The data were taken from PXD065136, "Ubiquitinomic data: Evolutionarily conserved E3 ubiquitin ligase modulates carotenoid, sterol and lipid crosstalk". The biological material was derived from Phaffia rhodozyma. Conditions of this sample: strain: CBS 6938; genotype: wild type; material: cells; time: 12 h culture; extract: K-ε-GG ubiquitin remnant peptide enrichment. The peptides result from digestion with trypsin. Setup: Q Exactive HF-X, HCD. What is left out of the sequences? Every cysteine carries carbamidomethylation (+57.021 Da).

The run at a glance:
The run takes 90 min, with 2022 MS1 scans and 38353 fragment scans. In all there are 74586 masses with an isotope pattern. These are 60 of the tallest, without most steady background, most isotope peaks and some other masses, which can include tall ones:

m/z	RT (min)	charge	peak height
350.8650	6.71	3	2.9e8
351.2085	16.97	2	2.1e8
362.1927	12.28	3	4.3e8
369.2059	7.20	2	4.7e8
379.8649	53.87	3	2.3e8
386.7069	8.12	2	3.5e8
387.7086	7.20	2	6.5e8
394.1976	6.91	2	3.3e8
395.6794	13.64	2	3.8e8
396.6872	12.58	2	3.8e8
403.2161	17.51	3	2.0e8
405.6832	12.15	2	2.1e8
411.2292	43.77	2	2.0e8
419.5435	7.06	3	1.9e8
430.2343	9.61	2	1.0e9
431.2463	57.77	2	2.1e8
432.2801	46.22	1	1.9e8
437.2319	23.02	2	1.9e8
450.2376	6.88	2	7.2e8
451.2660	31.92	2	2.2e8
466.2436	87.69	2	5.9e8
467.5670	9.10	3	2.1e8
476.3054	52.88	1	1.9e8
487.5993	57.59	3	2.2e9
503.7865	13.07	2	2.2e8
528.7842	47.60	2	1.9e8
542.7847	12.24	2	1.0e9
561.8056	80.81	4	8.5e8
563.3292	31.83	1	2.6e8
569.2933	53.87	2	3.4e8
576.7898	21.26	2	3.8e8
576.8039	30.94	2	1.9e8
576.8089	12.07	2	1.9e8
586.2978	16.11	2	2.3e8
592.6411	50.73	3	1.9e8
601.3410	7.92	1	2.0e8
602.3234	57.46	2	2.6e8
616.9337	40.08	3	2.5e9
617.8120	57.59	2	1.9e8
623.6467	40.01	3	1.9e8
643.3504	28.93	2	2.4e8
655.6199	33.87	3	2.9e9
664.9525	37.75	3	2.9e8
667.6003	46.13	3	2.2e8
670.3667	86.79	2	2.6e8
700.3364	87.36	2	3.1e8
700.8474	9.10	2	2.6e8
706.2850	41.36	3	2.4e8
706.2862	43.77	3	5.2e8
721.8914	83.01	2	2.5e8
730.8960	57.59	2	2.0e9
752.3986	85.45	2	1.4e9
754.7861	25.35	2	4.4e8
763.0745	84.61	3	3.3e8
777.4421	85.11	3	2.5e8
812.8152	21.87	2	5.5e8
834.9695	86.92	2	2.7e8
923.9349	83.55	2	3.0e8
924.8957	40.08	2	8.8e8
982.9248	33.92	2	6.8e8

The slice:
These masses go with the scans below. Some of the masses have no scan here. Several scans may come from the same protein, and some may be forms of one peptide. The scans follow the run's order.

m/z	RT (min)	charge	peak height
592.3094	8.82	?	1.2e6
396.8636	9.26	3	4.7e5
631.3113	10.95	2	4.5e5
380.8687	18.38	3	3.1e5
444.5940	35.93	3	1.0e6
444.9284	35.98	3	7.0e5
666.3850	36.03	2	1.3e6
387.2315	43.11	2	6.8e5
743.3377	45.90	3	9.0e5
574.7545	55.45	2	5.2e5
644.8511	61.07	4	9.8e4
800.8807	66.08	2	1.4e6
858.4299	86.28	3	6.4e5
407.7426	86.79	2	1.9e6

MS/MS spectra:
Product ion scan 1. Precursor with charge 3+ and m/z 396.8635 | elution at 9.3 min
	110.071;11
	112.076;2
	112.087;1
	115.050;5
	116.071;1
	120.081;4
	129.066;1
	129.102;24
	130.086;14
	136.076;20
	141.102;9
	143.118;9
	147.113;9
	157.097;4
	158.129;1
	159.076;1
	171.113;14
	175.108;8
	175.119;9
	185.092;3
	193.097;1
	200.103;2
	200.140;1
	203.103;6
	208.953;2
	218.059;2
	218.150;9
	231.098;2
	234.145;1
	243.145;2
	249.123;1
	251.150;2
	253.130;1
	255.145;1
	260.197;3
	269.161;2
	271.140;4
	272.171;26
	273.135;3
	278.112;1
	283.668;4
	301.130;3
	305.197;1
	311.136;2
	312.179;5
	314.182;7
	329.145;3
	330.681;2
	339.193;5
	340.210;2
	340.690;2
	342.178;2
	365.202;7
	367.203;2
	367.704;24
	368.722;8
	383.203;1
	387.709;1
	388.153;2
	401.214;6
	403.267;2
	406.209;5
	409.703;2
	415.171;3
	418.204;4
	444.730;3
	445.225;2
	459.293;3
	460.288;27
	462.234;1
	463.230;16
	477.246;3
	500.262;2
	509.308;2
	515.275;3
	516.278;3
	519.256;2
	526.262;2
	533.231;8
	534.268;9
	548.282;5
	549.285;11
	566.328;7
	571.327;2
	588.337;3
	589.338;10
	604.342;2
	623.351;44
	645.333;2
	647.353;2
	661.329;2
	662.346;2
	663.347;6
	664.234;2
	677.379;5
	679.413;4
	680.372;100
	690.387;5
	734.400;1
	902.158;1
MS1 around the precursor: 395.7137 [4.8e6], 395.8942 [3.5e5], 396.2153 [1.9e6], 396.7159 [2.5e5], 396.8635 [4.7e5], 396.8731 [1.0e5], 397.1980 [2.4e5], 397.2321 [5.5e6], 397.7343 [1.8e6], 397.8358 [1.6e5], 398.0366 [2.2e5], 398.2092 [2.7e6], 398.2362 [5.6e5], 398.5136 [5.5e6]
Interpretation: HYGGLKDQDR
Certainty: 90%
From: NADH dehydrogenase [ubiquinone] flavoprotein 1, mitochondrial (A0A0F7SQR0, Phaffia rhodozyma)
Interpreted peaks:
- 175.12: y1
- 418.20: y3
- 533.23: y4
- 661.33: y5
- 387.71: y6++
- 444.73: y8++
- 526.26: y9++
- 301.13: b2
- 415.17: b4
- 273.14: a2
- 110.07: imm. H
- 112.09: imm. R-NH3
- 136.08: imm. Y

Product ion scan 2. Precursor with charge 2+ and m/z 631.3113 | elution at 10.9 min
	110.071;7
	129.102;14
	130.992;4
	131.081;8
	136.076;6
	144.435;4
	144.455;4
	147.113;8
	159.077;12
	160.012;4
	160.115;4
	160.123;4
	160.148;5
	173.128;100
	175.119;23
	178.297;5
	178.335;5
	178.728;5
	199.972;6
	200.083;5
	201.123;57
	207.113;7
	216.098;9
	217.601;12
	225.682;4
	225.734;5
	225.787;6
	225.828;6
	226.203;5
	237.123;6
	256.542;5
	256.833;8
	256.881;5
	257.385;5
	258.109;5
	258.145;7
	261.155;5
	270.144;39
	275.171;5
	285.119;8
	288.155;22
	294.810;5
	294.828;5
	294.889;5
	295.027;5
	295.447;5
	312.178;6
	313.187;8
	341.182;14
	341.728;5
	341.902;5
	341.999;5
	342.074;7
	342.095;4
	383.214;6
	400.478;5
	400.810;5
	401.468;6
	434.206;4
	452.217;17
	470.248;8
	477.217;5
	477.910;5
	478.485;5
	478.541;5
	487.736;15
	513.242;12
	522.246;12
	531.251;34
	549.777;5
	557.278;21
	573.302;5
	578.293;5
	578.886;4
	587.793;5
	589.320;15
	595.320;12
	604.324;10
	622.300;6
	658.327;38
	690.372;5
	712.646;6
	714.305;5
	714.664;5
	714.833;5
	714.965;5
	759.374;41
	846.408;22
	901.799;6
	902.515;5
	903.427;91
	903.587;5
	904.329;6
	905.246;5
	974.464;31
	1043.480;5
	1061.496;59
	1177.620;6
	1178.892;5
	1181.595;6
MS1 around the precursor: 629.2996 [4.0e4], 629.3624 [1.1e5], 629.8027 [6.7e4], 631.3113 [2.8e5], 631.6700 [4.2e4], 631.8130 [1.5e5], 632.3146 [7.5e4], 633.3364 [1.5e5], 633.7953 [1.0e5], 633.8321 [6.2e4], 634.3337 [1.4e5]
Interpretation: SLSAGSTTSSAHR
Certainty: 99%
From: Centromere/kinetochore protein zw10 involved in mitotic chromosome segregation (A0A0F7SRU1, Phaffia rhodozyma)
Interpreted peaks:
- 175.12: y1
- 312.18: y2
- 383.21: y3
- 470.25: y4
- 557.28: y5
- 658.33: y6
- 759.37: y7
- 846.41: y8
- 903.43: y9
- 452.22: y9++
- 974.46: y10
- 487.74: y10++
- 1061.50: y11
- 531.25: y11++
- 587.79: y12++
- 201.12: b2
- 288.16: b3
- 1043.48: y11-H2O
- 522.25: y11-H2O++
- 270.14: b3-H2O
- 341.18: b4-H2O
- 173.13: a2
- 622.30: p-H2O++
- 131.08: int(SA-CO)
- 159.08: int(SA)
- 216.10: int(SAG)
- 110.07: imm. H

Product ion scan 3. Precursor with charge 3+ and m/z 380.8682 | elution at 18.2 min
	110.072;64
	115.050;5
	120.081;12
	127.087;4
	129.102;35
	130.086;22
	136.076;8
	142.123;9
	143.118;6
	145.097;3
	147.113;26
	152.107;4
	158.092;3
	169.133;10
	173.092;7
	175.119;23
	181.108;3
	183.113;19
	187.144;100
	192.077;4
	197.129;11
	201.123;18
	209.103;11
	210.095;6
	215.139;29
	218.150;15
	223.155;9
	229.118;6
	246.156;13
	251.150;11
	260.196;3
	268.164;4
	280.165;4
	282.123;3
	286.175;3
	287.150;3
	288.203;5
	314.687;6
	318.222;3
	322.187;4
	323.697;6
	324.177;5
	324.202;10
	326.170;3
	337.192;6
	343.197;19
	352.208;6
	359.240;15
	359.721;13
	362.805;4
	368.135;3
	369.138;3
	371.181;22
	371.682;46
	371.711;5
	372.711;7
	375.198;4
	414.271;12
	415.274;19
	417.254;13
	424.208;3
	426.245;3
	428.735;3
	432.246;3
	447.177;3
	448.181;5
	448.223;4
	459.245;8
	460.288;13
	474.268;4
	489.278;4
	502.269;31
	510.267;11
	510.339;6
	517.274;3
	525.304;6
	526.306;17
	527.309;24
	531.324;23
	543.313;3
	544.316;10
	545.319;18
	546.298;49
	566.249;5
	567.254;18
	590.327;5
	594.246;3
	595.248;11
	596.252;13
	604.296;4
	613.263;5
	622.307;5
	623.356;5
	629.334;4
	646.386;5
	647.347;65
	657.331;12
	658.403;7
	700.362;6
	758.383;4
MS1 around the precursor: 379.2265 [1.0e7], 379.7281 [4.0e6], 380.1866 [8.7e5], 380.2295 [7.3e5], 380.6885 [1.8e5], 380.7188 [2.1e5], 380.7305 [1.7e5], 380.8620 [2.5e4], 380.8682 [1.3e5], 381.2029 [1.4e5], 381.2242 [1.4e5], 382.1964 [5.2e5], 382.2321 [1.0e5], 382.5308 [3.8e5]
Interpretation: HFRPEVEAR
Certainty: 90%
From: NADH dehydrogenase [ubiquinone] flavoprotein 1, mitochondrial (A0A0F7SQR0, Phaffia rhodozyma)
Interpreted peaks:
- 175.12: y1
- 246.16: y2
- 375.20: y3
- 474.27: y4
- 700.36: y6
- 428.74: y7++
- 502.27: y8++
- 448.22: b7++
- 158.09: y1-NH3
- 424.21: b3-NH3
- 110.07: imm. H
- 120.08: imm. F

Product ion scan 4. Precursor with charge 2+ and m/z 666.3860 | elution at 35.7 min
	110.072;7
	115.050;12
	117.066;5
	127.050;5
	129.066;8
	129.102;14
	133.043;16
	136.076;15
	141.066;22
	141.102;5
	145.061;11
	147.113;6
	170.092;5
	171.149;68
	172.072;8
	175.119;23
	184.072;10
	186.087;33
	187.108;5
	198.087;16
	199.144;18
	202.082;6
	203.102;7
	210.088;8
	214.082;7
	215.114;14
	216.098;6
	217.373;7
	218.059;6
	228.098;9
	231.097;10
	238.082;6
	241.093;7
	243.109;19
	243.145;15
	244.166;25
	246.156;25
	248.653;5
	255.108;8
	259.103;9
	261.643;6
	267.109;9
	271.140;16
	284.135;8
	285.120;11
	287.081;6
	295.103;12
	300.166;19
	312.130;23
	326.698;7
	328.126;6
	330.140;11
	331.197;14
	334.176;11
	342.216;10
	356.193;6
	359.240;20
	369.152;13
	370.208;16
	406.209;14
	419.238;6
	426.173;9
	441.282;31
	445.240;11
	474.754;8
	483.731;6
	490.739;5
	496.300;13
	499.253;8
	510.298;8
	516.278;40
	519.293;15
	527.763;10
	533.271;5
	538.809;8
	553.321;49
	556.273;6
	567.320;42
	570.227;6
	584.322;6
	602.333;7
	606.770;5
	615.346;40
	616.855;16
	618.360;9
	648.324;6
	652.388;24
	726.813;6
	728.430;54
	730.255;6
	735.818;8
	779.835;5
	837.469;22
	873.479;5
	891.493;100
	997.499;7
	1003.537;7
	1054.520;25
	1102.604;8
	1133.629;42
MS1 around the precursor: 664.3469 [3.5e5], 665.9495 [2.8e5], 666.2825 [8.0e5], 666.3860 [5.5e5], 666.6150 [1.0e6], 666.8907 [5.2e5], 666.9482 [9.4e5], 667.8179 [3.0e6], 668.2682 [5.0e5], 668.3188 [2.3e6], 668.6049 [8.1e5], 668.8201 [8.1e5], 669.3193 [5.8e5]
Interpretation: VVK(gg)YLVANSPK
Certainty: 99%
From: Thioredoxin-like fold (A0A0F7SQK0, Phaffia rhodozyma)
Interpreted peaks:
- 147.11: y1
- 244.17: y2
- 331.20: y3
- 445.24: y4
- 516.28: y5
- 615.35: y6
- 728.43: y7
- 891.49: y8
- 1133.63: y9
- 567.32: y9++
- 616.86: y10++
- 199.14: b2
- 441.28: b3
- 129.10: y1-H2O
- 499.25: y5-NH3
- 873.48: y8-H2O
- 171.15: a2
- 519.29: int(K(gg)YL)
- 618.36: int(VK(gg)YL)
- 136.08: imm. Y

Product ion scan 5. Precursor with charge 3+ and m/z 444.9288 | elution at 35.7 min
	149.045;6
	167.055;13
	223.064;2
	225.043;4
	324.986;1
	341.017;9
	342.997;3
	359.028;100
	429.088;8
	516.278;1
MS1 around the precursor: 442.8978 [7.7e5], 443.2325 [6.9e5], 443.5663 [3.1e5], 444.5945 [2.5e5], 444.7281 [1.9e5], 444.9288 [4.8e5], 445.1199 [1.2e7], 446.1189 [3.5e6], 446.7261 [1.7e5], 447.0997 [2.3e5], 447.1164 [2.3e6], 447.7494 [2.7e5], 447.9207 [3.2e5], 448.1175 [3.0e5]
Interpretation: VVK(gg)YLVANSPK with an M+1 precursor
Certainty: 30%
Other candidates: other (70%)
From: Thioredoxin-like fold (A0A0F7SQK0, Phaffia rhodozyma), if the peptide is right
Interpreted peaks:
- 516.28: y5

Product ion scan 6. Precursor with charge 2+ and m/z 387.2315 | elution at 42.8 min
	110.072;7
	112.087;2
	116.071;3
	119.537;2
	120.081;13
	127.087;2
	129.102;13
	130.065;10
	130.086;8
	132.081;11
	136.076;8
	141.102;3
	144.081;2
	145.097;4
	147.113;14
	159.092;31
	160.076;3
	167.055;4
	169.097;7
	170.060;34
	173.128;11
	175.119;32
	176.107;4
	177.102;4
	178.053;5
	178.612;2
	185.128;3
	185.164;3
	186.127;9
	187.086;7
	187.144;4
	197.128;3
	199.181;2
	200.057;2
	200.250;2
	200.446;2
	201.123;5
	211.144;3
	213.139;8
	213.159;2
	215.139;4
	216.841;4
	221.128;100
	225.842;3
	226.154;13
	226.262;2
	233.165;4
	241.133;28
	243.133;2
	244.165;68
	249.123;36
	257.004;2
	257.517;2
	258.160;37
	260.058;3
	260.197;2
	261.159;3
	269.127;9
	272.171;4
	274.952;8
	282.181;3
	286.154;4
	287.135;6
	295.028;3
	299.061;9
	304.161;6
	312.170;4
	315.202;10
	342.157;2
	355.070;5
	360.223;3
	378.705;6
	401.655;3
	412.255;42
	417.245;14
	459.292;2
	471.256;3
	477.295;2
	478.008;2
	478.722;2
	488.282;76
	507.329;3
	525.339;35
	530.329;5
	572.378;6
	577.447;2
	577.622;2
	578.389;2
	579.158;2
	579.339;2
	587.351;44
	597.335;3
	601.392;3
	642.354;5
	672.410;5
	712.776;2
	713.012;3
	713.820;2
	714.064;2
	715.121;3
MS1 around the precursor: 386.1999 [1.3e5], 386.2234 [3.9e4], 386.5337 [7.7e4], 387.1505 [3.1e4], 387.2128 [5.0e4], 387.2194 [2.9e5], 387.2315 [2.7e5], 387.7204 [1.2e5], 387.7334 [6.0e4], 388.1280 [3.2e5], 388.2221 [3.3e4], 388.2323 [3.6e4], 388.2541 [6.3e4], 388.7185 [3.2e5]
Interpretation: TFLPAPK
Certainty: 99%
From: DNA-binding RFX-type winged-helix domain (A0A0F7SNC8, Phaffia rhodozyma)
Interpreted peaks:
- 147.11: y1
- 244.17: y2
- 315.20: y3
- 412.26: y4
- 525.34: y5
- 672.41: y6
- 249.12: b2
- 129.10: y1-H2O
- 130.09: y1-NH3
- 226.15: y2-H2O
- 221.13: a2
- 282.18: int(LPA)
- 120.08: imm. F

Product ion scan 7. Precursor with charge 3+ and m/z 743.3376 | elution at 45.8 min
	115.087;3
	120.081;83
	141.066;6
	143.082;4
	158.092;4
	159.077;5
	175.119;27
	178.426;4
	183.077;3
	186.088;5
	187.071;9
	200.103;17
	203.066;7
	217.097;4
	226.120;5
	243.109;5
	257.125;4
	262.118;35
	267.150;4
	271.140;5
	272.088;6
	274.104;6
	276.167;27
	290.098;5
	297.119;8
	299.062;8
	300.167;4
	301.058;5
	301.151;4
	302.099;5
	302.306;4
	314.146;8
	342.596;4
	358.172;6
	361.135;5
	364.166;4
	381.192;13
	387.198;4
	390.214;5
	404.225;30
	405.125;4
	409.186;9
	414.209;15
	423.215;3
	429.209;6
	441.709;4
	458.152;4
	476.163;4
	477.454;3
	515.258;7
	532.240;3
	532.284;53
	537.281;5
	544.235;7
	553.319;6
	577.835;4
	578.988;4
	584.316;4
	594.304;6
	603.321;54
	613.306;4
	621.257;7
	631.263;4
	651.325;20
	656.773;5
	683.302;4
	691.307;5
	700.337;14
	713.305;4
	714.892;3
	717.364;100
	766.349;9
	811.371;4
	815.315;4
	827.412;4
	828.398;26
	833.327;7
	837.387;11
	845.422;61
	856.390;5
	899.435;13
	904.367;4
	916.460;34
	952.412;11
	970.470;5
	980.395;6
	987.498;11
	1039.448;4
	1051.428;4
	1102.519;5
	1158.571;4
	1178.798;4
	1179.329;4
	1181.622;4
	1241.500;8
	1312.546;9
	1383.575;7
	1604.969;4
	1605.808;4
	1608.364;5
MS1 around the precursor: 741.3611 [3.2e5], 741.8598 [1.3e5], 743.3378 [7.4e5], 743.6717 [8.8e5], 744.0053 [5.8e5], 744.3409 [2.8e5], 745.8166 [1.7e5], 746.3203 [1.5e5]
Interpretation: GGFFK(gg)DADSSDAAQNAQQTR
Certainty: 99%
From: DUF202 domain-containing protein (A0A0F7SRM4, Phaffia rhodozyma)
Interpreted peaks:
- 175.12: y1
- 276.17: y2
- 404.23: y3
- 532.28: y4
- 603.32: y5
- 717.36: y6
- 845.42: y7
- 423.22: y7++
- 916.46: y8
- 987.50: y9
- 1102.52: y10
- 262.12: b3
- 409.19: b4
- 651.33: b5
- 766.35: b6
- 837.39: b7
- 952.41: b8
- 1039.45: b9
- 1241.50: b11
- 621.26: b11++
- 1312.55: b12
- 656.77: b12++
- 1383.58: b13
- 158.09: y1-NH3
- 387.20: y3-NH3
- 515.26: y4-NH3
- 700.34: y6-NH3
- 827.41: y7-H2O
- 828.40: y7-NH3
- 414.21: y7-H2O++
- 899.44: y8-NH3
- 970.47: y9-NH3
- 381.19: a4
- 115.09: int(AA-CO)
- 143.08: int(AA)
- 159.08: int(DA-CO)
- 186.09: int(NA)
- 187.07: int(DA)
- 200.10: int(AQ)
- 203.07: int(DS)
- 243.11: int(QN)
- 257.13: int(QQ)
- 271.14: int(AAQ)
- 272.09: int(DSS-H2O)
- 274.10: int(ADS)
- 290.10: int(DSS)
- 302.10: int(DAD)
- 314.15: int(AQN)
- 358.17: int(K(gg)D)
- 361.14: int(ADSS)
- 390.21: int(FK(gg))
- 405.13: int(DSSD)
- 429.21: int(K(gg)DA)
- 537.28: int(FFK(gg))
- 544.24: int(K(gg)DAD)
- 594.30: int(GFFK(gg))
- 120.08: imm. F

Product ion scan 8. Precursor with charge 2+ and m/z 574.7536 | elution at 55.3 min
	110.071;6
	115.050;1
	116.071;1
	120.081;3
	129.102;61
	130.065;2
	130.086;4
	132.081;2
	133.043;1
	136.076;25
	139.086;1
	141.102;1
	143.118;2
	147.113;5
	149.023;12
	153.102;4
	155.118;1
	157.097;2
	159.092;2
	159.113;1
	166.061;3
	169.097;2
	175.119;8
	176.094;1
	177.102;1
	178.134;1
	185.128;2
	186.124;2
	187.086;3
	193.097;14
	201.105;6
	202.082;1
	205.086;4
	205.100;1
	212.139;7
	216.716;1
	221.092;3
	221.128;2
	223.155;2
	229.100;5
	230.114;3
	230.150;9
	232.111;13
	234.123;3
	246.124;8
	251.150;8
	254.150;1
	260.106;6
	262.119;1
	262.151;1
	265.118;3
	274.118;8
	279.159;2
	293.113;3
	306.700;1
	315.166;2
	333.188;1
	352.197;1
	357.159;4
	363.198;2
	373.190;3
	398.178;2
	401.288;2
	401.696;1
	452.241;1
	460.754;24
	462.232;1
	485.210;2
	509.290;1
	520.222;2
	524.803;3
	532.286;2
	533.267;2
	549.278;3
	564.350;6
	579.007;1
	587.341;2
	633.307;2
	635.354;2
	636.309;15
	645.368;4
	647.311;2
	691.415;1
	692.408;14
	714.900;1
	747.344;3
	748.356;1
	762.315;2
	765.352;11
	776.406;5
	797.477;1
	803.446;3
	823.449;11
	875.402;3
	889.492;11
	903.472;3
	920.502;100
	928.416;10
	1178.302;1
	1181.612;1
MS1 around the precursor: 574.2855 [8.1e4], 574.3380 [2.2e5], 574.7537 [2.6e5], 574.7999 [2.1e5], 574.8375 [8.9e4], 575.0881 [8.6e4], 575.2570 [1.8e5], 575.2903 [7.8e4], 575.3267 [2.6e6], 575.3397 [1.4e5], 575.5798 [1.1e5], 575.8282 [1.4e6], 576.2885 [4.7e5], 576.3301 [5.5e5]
Interpretation: GYYESWTSR
Certainty: 99%
From: Thioredoxin-like fold (A0A0F7SQK0, Phaffia rhodozyma)
Interpreted peaks:
- 175.12: y1
- 262.15: y2
- 363.20: y3
- 549.28: y4
- 636.31: y5
- 765.35: y6
- 928.42: y7
- 221.09: b2
- 747.34: y6-H2O
- 193.10: a2
- 136.08: imm. Y
- 159.09: imm. W
Further peaks fit a co-eluting peptide: TKPMQYLLR, charge 2, m/z 575.33; its peaks: b2 230.15, y3 401.29, y4 564.35, y5 692.41, y6 823.45, y7 920.50

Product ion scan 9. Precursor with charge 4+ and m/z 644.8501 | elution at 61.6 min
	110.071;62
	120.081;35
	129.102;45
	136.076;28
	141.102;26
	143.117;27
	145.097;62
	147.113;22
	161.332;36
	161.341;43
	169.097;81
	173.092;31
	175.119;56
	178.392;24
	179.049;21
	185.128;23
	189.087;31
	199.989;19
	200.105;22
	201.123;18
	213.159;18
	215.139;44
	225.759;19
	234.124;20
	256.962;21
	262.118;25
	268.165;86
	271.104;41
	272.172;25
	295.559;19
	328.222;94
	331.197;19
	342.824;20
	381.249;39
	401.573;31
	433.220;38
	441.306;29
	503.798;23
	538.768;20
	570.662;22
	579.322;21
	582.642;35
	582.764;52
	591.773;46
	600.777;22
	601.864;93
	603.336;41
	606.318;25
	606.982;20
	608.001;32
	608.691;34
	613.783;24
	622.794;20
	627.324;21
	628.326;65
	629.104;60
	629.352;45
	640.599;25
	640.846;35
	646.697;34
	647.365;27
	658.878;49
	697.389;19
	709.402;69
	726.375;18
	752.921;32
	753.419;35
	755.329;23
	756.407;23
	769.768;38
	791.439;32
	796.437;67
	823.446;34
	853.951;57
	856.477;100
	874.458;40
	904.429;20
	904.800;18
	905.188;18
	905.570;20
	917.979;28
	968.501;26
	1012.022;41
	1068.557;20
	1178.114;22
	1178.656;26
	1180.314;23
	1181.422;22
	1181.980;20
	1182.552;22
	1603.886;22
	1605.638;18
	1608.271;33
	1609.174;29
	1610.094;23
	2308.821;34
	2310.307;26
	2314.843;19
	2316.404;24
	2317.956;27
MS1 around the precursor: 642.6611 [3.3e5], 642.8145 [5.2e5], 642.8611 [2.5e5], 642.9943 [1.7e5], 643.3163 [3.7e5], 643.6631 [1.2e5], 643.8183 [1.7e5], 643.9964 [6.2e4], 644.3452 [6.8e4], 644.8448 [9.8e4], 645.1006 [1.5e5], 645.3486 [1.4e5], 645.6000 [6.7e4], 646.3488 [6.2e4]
Interpretation: TAPAVLSTQDSSTNPVHTVLRPQR with an M+1 precursor
Certainty: 90%
From: Basic-leucine zipper domain (A0A0F7SSF8, Phaffia rhodozyma)
Interpreted peaks:
- 175.12: y1
- 503.80: y8++
- 601.86: y10++
- 401.57: y10+++
- 658.88: y11++
- 709.40: y12++
- 752.92: y13++
- 796.44: y14++
- 853.95: y15++
- 917.98: y16++
- 968.50: y17++
- 1012.02: y18++
- 1068.56: y19++
- 173.09: b2
- 145.10: a2
- 268.17: int(PAV)
- 381.25: int(PAVL)
- 110.07: imm. H
- 753.42: y13++ 13C

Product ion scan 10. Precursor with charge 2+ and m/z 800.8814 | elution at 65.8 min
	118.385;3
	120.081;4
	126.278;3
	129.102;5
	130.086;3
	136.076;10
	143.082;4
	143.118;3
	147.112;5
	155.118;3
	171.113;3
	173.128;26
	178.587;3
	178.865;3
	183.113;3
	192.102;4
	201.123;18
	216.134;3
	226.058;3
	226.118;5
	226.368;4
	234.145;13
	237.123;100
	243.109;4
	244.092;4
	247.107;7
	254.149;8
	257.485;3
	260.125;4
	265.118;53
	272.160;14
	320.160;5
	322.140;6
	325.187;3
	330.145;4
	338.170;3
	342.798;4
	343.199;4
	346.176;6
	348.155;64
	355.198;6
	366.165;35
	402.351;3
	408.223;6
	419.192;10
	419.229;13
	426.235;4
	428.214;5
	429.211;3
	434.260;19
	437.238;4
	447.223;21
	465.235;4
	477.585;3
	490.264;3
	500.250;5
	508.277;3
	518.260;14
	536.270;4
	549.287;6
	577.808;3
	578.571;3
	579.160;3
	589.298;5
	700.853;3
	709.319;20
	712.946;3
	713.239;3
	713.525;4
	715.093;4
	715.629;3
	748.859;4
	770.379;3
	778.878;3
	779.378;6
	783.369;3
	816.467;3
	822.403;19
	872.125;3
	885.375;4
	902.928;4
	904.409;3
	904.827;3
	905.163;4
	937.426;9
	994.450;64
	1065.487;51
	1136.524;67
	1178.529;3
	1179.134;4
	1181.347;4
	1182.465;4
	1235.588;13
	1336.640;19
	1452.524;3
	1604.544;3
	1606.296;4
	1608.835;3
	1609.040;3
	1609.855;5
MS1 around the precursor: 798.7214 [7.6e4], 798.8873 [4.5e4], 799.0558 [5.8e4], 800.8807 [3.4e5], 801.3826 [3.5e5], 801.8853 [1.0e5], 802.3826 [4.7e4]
Interpretation: TYTVAAGDICDSISK
Certainty: 99%
From: Chitinase (A0A0F7SHC3, Phaffia rhodozyma)
Interpreted peaks:
- 147.11: y1
- 234.15: y2
- 434.26: y4
- 549.29: y5
- 709.32: y6
- 822.40: y7
- 937.43: y8
- 994.45: y9
- 1065.49: y10
- 1136.52: y11
- 1235.59: y12
- 1336.64: y13
- 265.12: b2
- 366.17: b3
- 465.24: b4
- 536.27: b5
- 129.10: y1-H2O
- 130.09: y1-NH3
- 216.13: y2-H2O
- 247.11: b2-H2O
- 348.16: b3-H2O
- 447.22: b4-H2O
- 518.26: b5-H2O
- 589.30: b6-H2O
- 237.12: a2
- 338.17: a3
- 437.24: a4
- 508.28: a5
- 143.08: int(AA)
- 143.12: int(VA-CO)
- 171.11: int(VA)
- 173.13: int(TV-CO)
- 183.11: int(TV-H2O)
- 201.12: int(TV)
- 244.09: int(AGD)
- 254.15: int(TVA-H2O)
- 272.16: int(TVA)
- 343.20: int(TVAA)
- 136.08: imm. Y

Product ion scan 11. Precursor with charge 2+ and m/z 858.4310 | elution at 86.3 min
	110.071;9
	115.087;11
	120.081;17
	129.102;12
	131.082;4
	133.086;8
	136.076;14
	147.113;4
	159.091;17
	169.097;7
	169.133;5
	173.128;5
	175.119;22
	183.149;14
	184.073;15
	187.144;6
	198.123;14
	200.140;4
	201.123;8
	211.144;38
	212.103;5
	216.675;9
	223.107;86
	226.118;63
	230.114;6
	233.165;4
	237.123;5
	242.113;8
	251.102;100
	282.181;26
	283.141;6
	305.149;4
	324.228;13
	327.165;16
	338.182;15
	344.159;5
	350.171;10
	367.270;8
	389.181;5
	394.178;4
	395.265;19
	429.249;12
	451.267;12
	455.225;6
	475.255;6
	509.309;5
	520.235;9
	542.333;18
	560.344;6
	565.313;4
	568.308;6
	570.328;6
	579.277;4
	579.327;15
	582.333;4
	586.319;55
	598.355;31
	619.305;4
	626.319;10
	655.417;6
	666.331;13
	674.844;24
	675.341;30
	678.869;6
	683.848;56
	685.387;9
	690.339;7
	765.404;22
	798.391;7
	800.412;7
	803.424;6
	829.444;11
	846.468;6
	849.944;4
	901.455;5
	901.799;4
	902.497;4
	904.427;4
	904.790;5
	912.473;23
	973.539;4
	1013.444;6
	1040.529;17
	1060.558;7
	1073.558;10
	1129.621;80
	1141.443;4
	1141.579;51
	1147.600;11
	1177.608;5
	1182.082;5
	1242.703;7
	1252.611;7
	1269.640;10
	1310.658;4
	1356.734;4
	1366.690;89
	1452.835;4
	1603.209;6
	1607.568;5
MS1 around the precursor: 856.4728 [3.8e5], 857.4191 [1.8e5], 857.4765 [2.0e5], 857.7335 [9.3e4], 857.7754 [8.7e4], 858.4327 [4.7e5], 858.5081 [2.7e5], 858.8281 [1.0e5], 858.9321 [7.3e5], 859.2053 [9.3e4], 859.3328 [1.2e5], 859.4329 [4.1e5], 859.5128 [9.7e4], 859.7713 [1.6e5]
Interpretation: SYVPQTQFWQLYR
Certainty: 99%
From: DNA-binding RFX-type winged-helix domain (A0A0F7SNC8, Phaffia rhodozyma)
Interpreted peaks:
- 175.12: y1
- 338.18: y2
- 451.27: y3
- 579.33: y4
- 765.40: y5
- 912.47: y6
- 1040.53: y7
- 1141.58: y8
- 1269.64: y9
- 1366.69: y10
- 683.85: y10++
- 251.10: b2
- 350.17: b3
- 1252.61: y9-NH3
- 626.32: y9-H2O++
- 674.84: y10-H2O++
- 675.34: y10-NH3++
- 223.11: a2
- 198.12: int(PQ-CO)
- 212.10: int(QT-H2O)
- 226.12: int(PQ)
- 230.11: int(QT)
- 327.17: int(PQT)
- 455.23: int(PQTQ)
- 120.08: imm. F
- 136.08: imm. Y
- 159.09: imm. W

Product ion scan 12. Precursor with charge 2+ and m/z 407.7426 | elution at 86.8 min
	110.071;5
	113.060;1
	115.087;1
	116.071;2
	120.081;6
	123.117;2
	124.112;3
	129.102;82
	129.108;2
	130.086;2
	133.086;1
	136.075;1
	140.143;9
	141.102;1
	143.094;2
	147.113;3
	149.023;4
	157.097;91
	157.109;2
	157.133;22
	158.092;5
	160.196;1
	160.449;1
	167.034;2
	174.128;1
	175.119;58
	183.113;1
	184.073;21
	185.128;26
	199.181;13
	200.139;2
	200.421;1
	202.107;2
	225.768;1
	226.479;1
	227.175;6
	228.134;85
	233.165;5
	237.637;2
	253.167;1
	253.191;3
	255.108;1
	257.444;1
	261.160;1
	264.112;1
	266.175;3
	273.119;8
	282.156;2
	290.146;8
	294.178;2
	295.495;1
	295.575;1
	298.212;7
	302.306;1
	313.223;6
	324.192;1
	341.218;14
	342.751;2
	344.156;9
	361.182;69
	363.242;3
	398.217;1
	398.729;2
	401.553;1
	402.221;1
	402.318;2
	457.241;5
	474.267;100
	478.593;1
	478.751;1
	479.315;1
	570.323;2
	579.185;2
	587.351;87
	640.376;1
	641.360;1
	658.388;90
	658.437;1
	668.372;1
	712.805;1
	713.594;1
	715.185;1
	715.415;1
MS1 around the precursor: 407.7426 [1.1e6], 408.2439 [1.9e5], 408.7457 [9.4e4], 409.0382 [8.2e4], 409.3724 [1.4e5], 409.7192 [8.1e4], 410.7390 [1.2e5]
Interpretation: no reliable match

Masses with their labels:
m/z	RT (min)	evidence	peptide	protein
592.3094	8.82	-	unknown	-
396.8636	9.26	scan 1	HYGGLKDQDR	NADH dehydrogenase [ubiquinone] flavoprotein 1, mitochondrial (A0A0F7SQR0)
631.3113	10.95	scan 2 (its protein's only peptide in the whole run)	SLSAGSTTSSAHR	Centromere/kinetochore protein zw10 involved in mitotic chromosome segregation (A0A0F7SRU1) (rests on one peptide)
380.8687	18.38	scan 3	HFRPEVEAR	NADH dehydrogenase [ubiquinone] flavoprotein 1, mitochondrial (A0A0F7SQR0)
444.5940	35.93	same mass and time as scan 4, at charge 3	VVK(gg)YLVANSPK	Thioredoxin-like fold (A0A0F7SQK0)
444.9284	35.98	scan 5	VVK(gg)YLVANSPK with an M+1 precursor (only a guess)	Thioredoxin-like fold (A0A0F7SQK0), if the peptide is right
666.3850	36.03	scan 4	VVK(gg)YLVANSPK	Thioredoxin-like fold (A0A0F7SQK0)
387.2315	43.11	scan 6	TFLPAPK	DNA-binding RFX-type winged-helix domain (A0A0F7SNC8)
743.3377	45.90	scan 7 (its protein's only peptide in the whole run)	GGFFK(gg)DADSSDAAQNAQQTR	DUF202 domain-containing protein (A0A0F7SRM4) (rests on one peptide)
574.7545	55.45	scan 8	GYYESWTSR	Thioredoxin-like fold (A0A0F7SQK0)
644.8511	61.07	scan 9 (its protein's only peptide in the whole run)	TAPAVLSTQDSSTNPVHTVLRPQR with an M+1 precursor	Basic-leucine zipper domain (A0A0F7SSF8) (rests on one peptide)
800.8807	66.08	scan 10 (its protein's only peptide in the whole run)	TYTVAAGDICDSISK	Chitinase (A0A0F7SHC3) (rests on one peptide)
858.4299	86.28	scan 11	SYVPQTQFWQLYR	DNA-binding RFX-type winged-helix domain (A0A0F7SNC8)
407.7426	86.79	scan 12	unknown	-

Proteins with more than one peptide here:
- Scans 1 and 3: 2 peptides of NADH dehydrogenase [ubiquinone] flavoprotein 1, mitochondrial (A0A0F7SQR0, Phaffia rhodozyma). These scans cover residues 43-52 and 456-464 of its 507 residues.
- Scans 4 and 8: 2 peptides of Thioredoxin-like fold (A0A0F7SQK0, Phaffia rhodozyma). These scans cover residues 81-91 and 262-270 of its 279 residues. Scan 5 may belong here too.
- Scans 6 and 11: 2 peptides of DNA-binding RFX-type winged-helix domain (A0A0F7SNC8, Phaffia rhodozyma). These scans cover residues 383-402 of its 600 residues.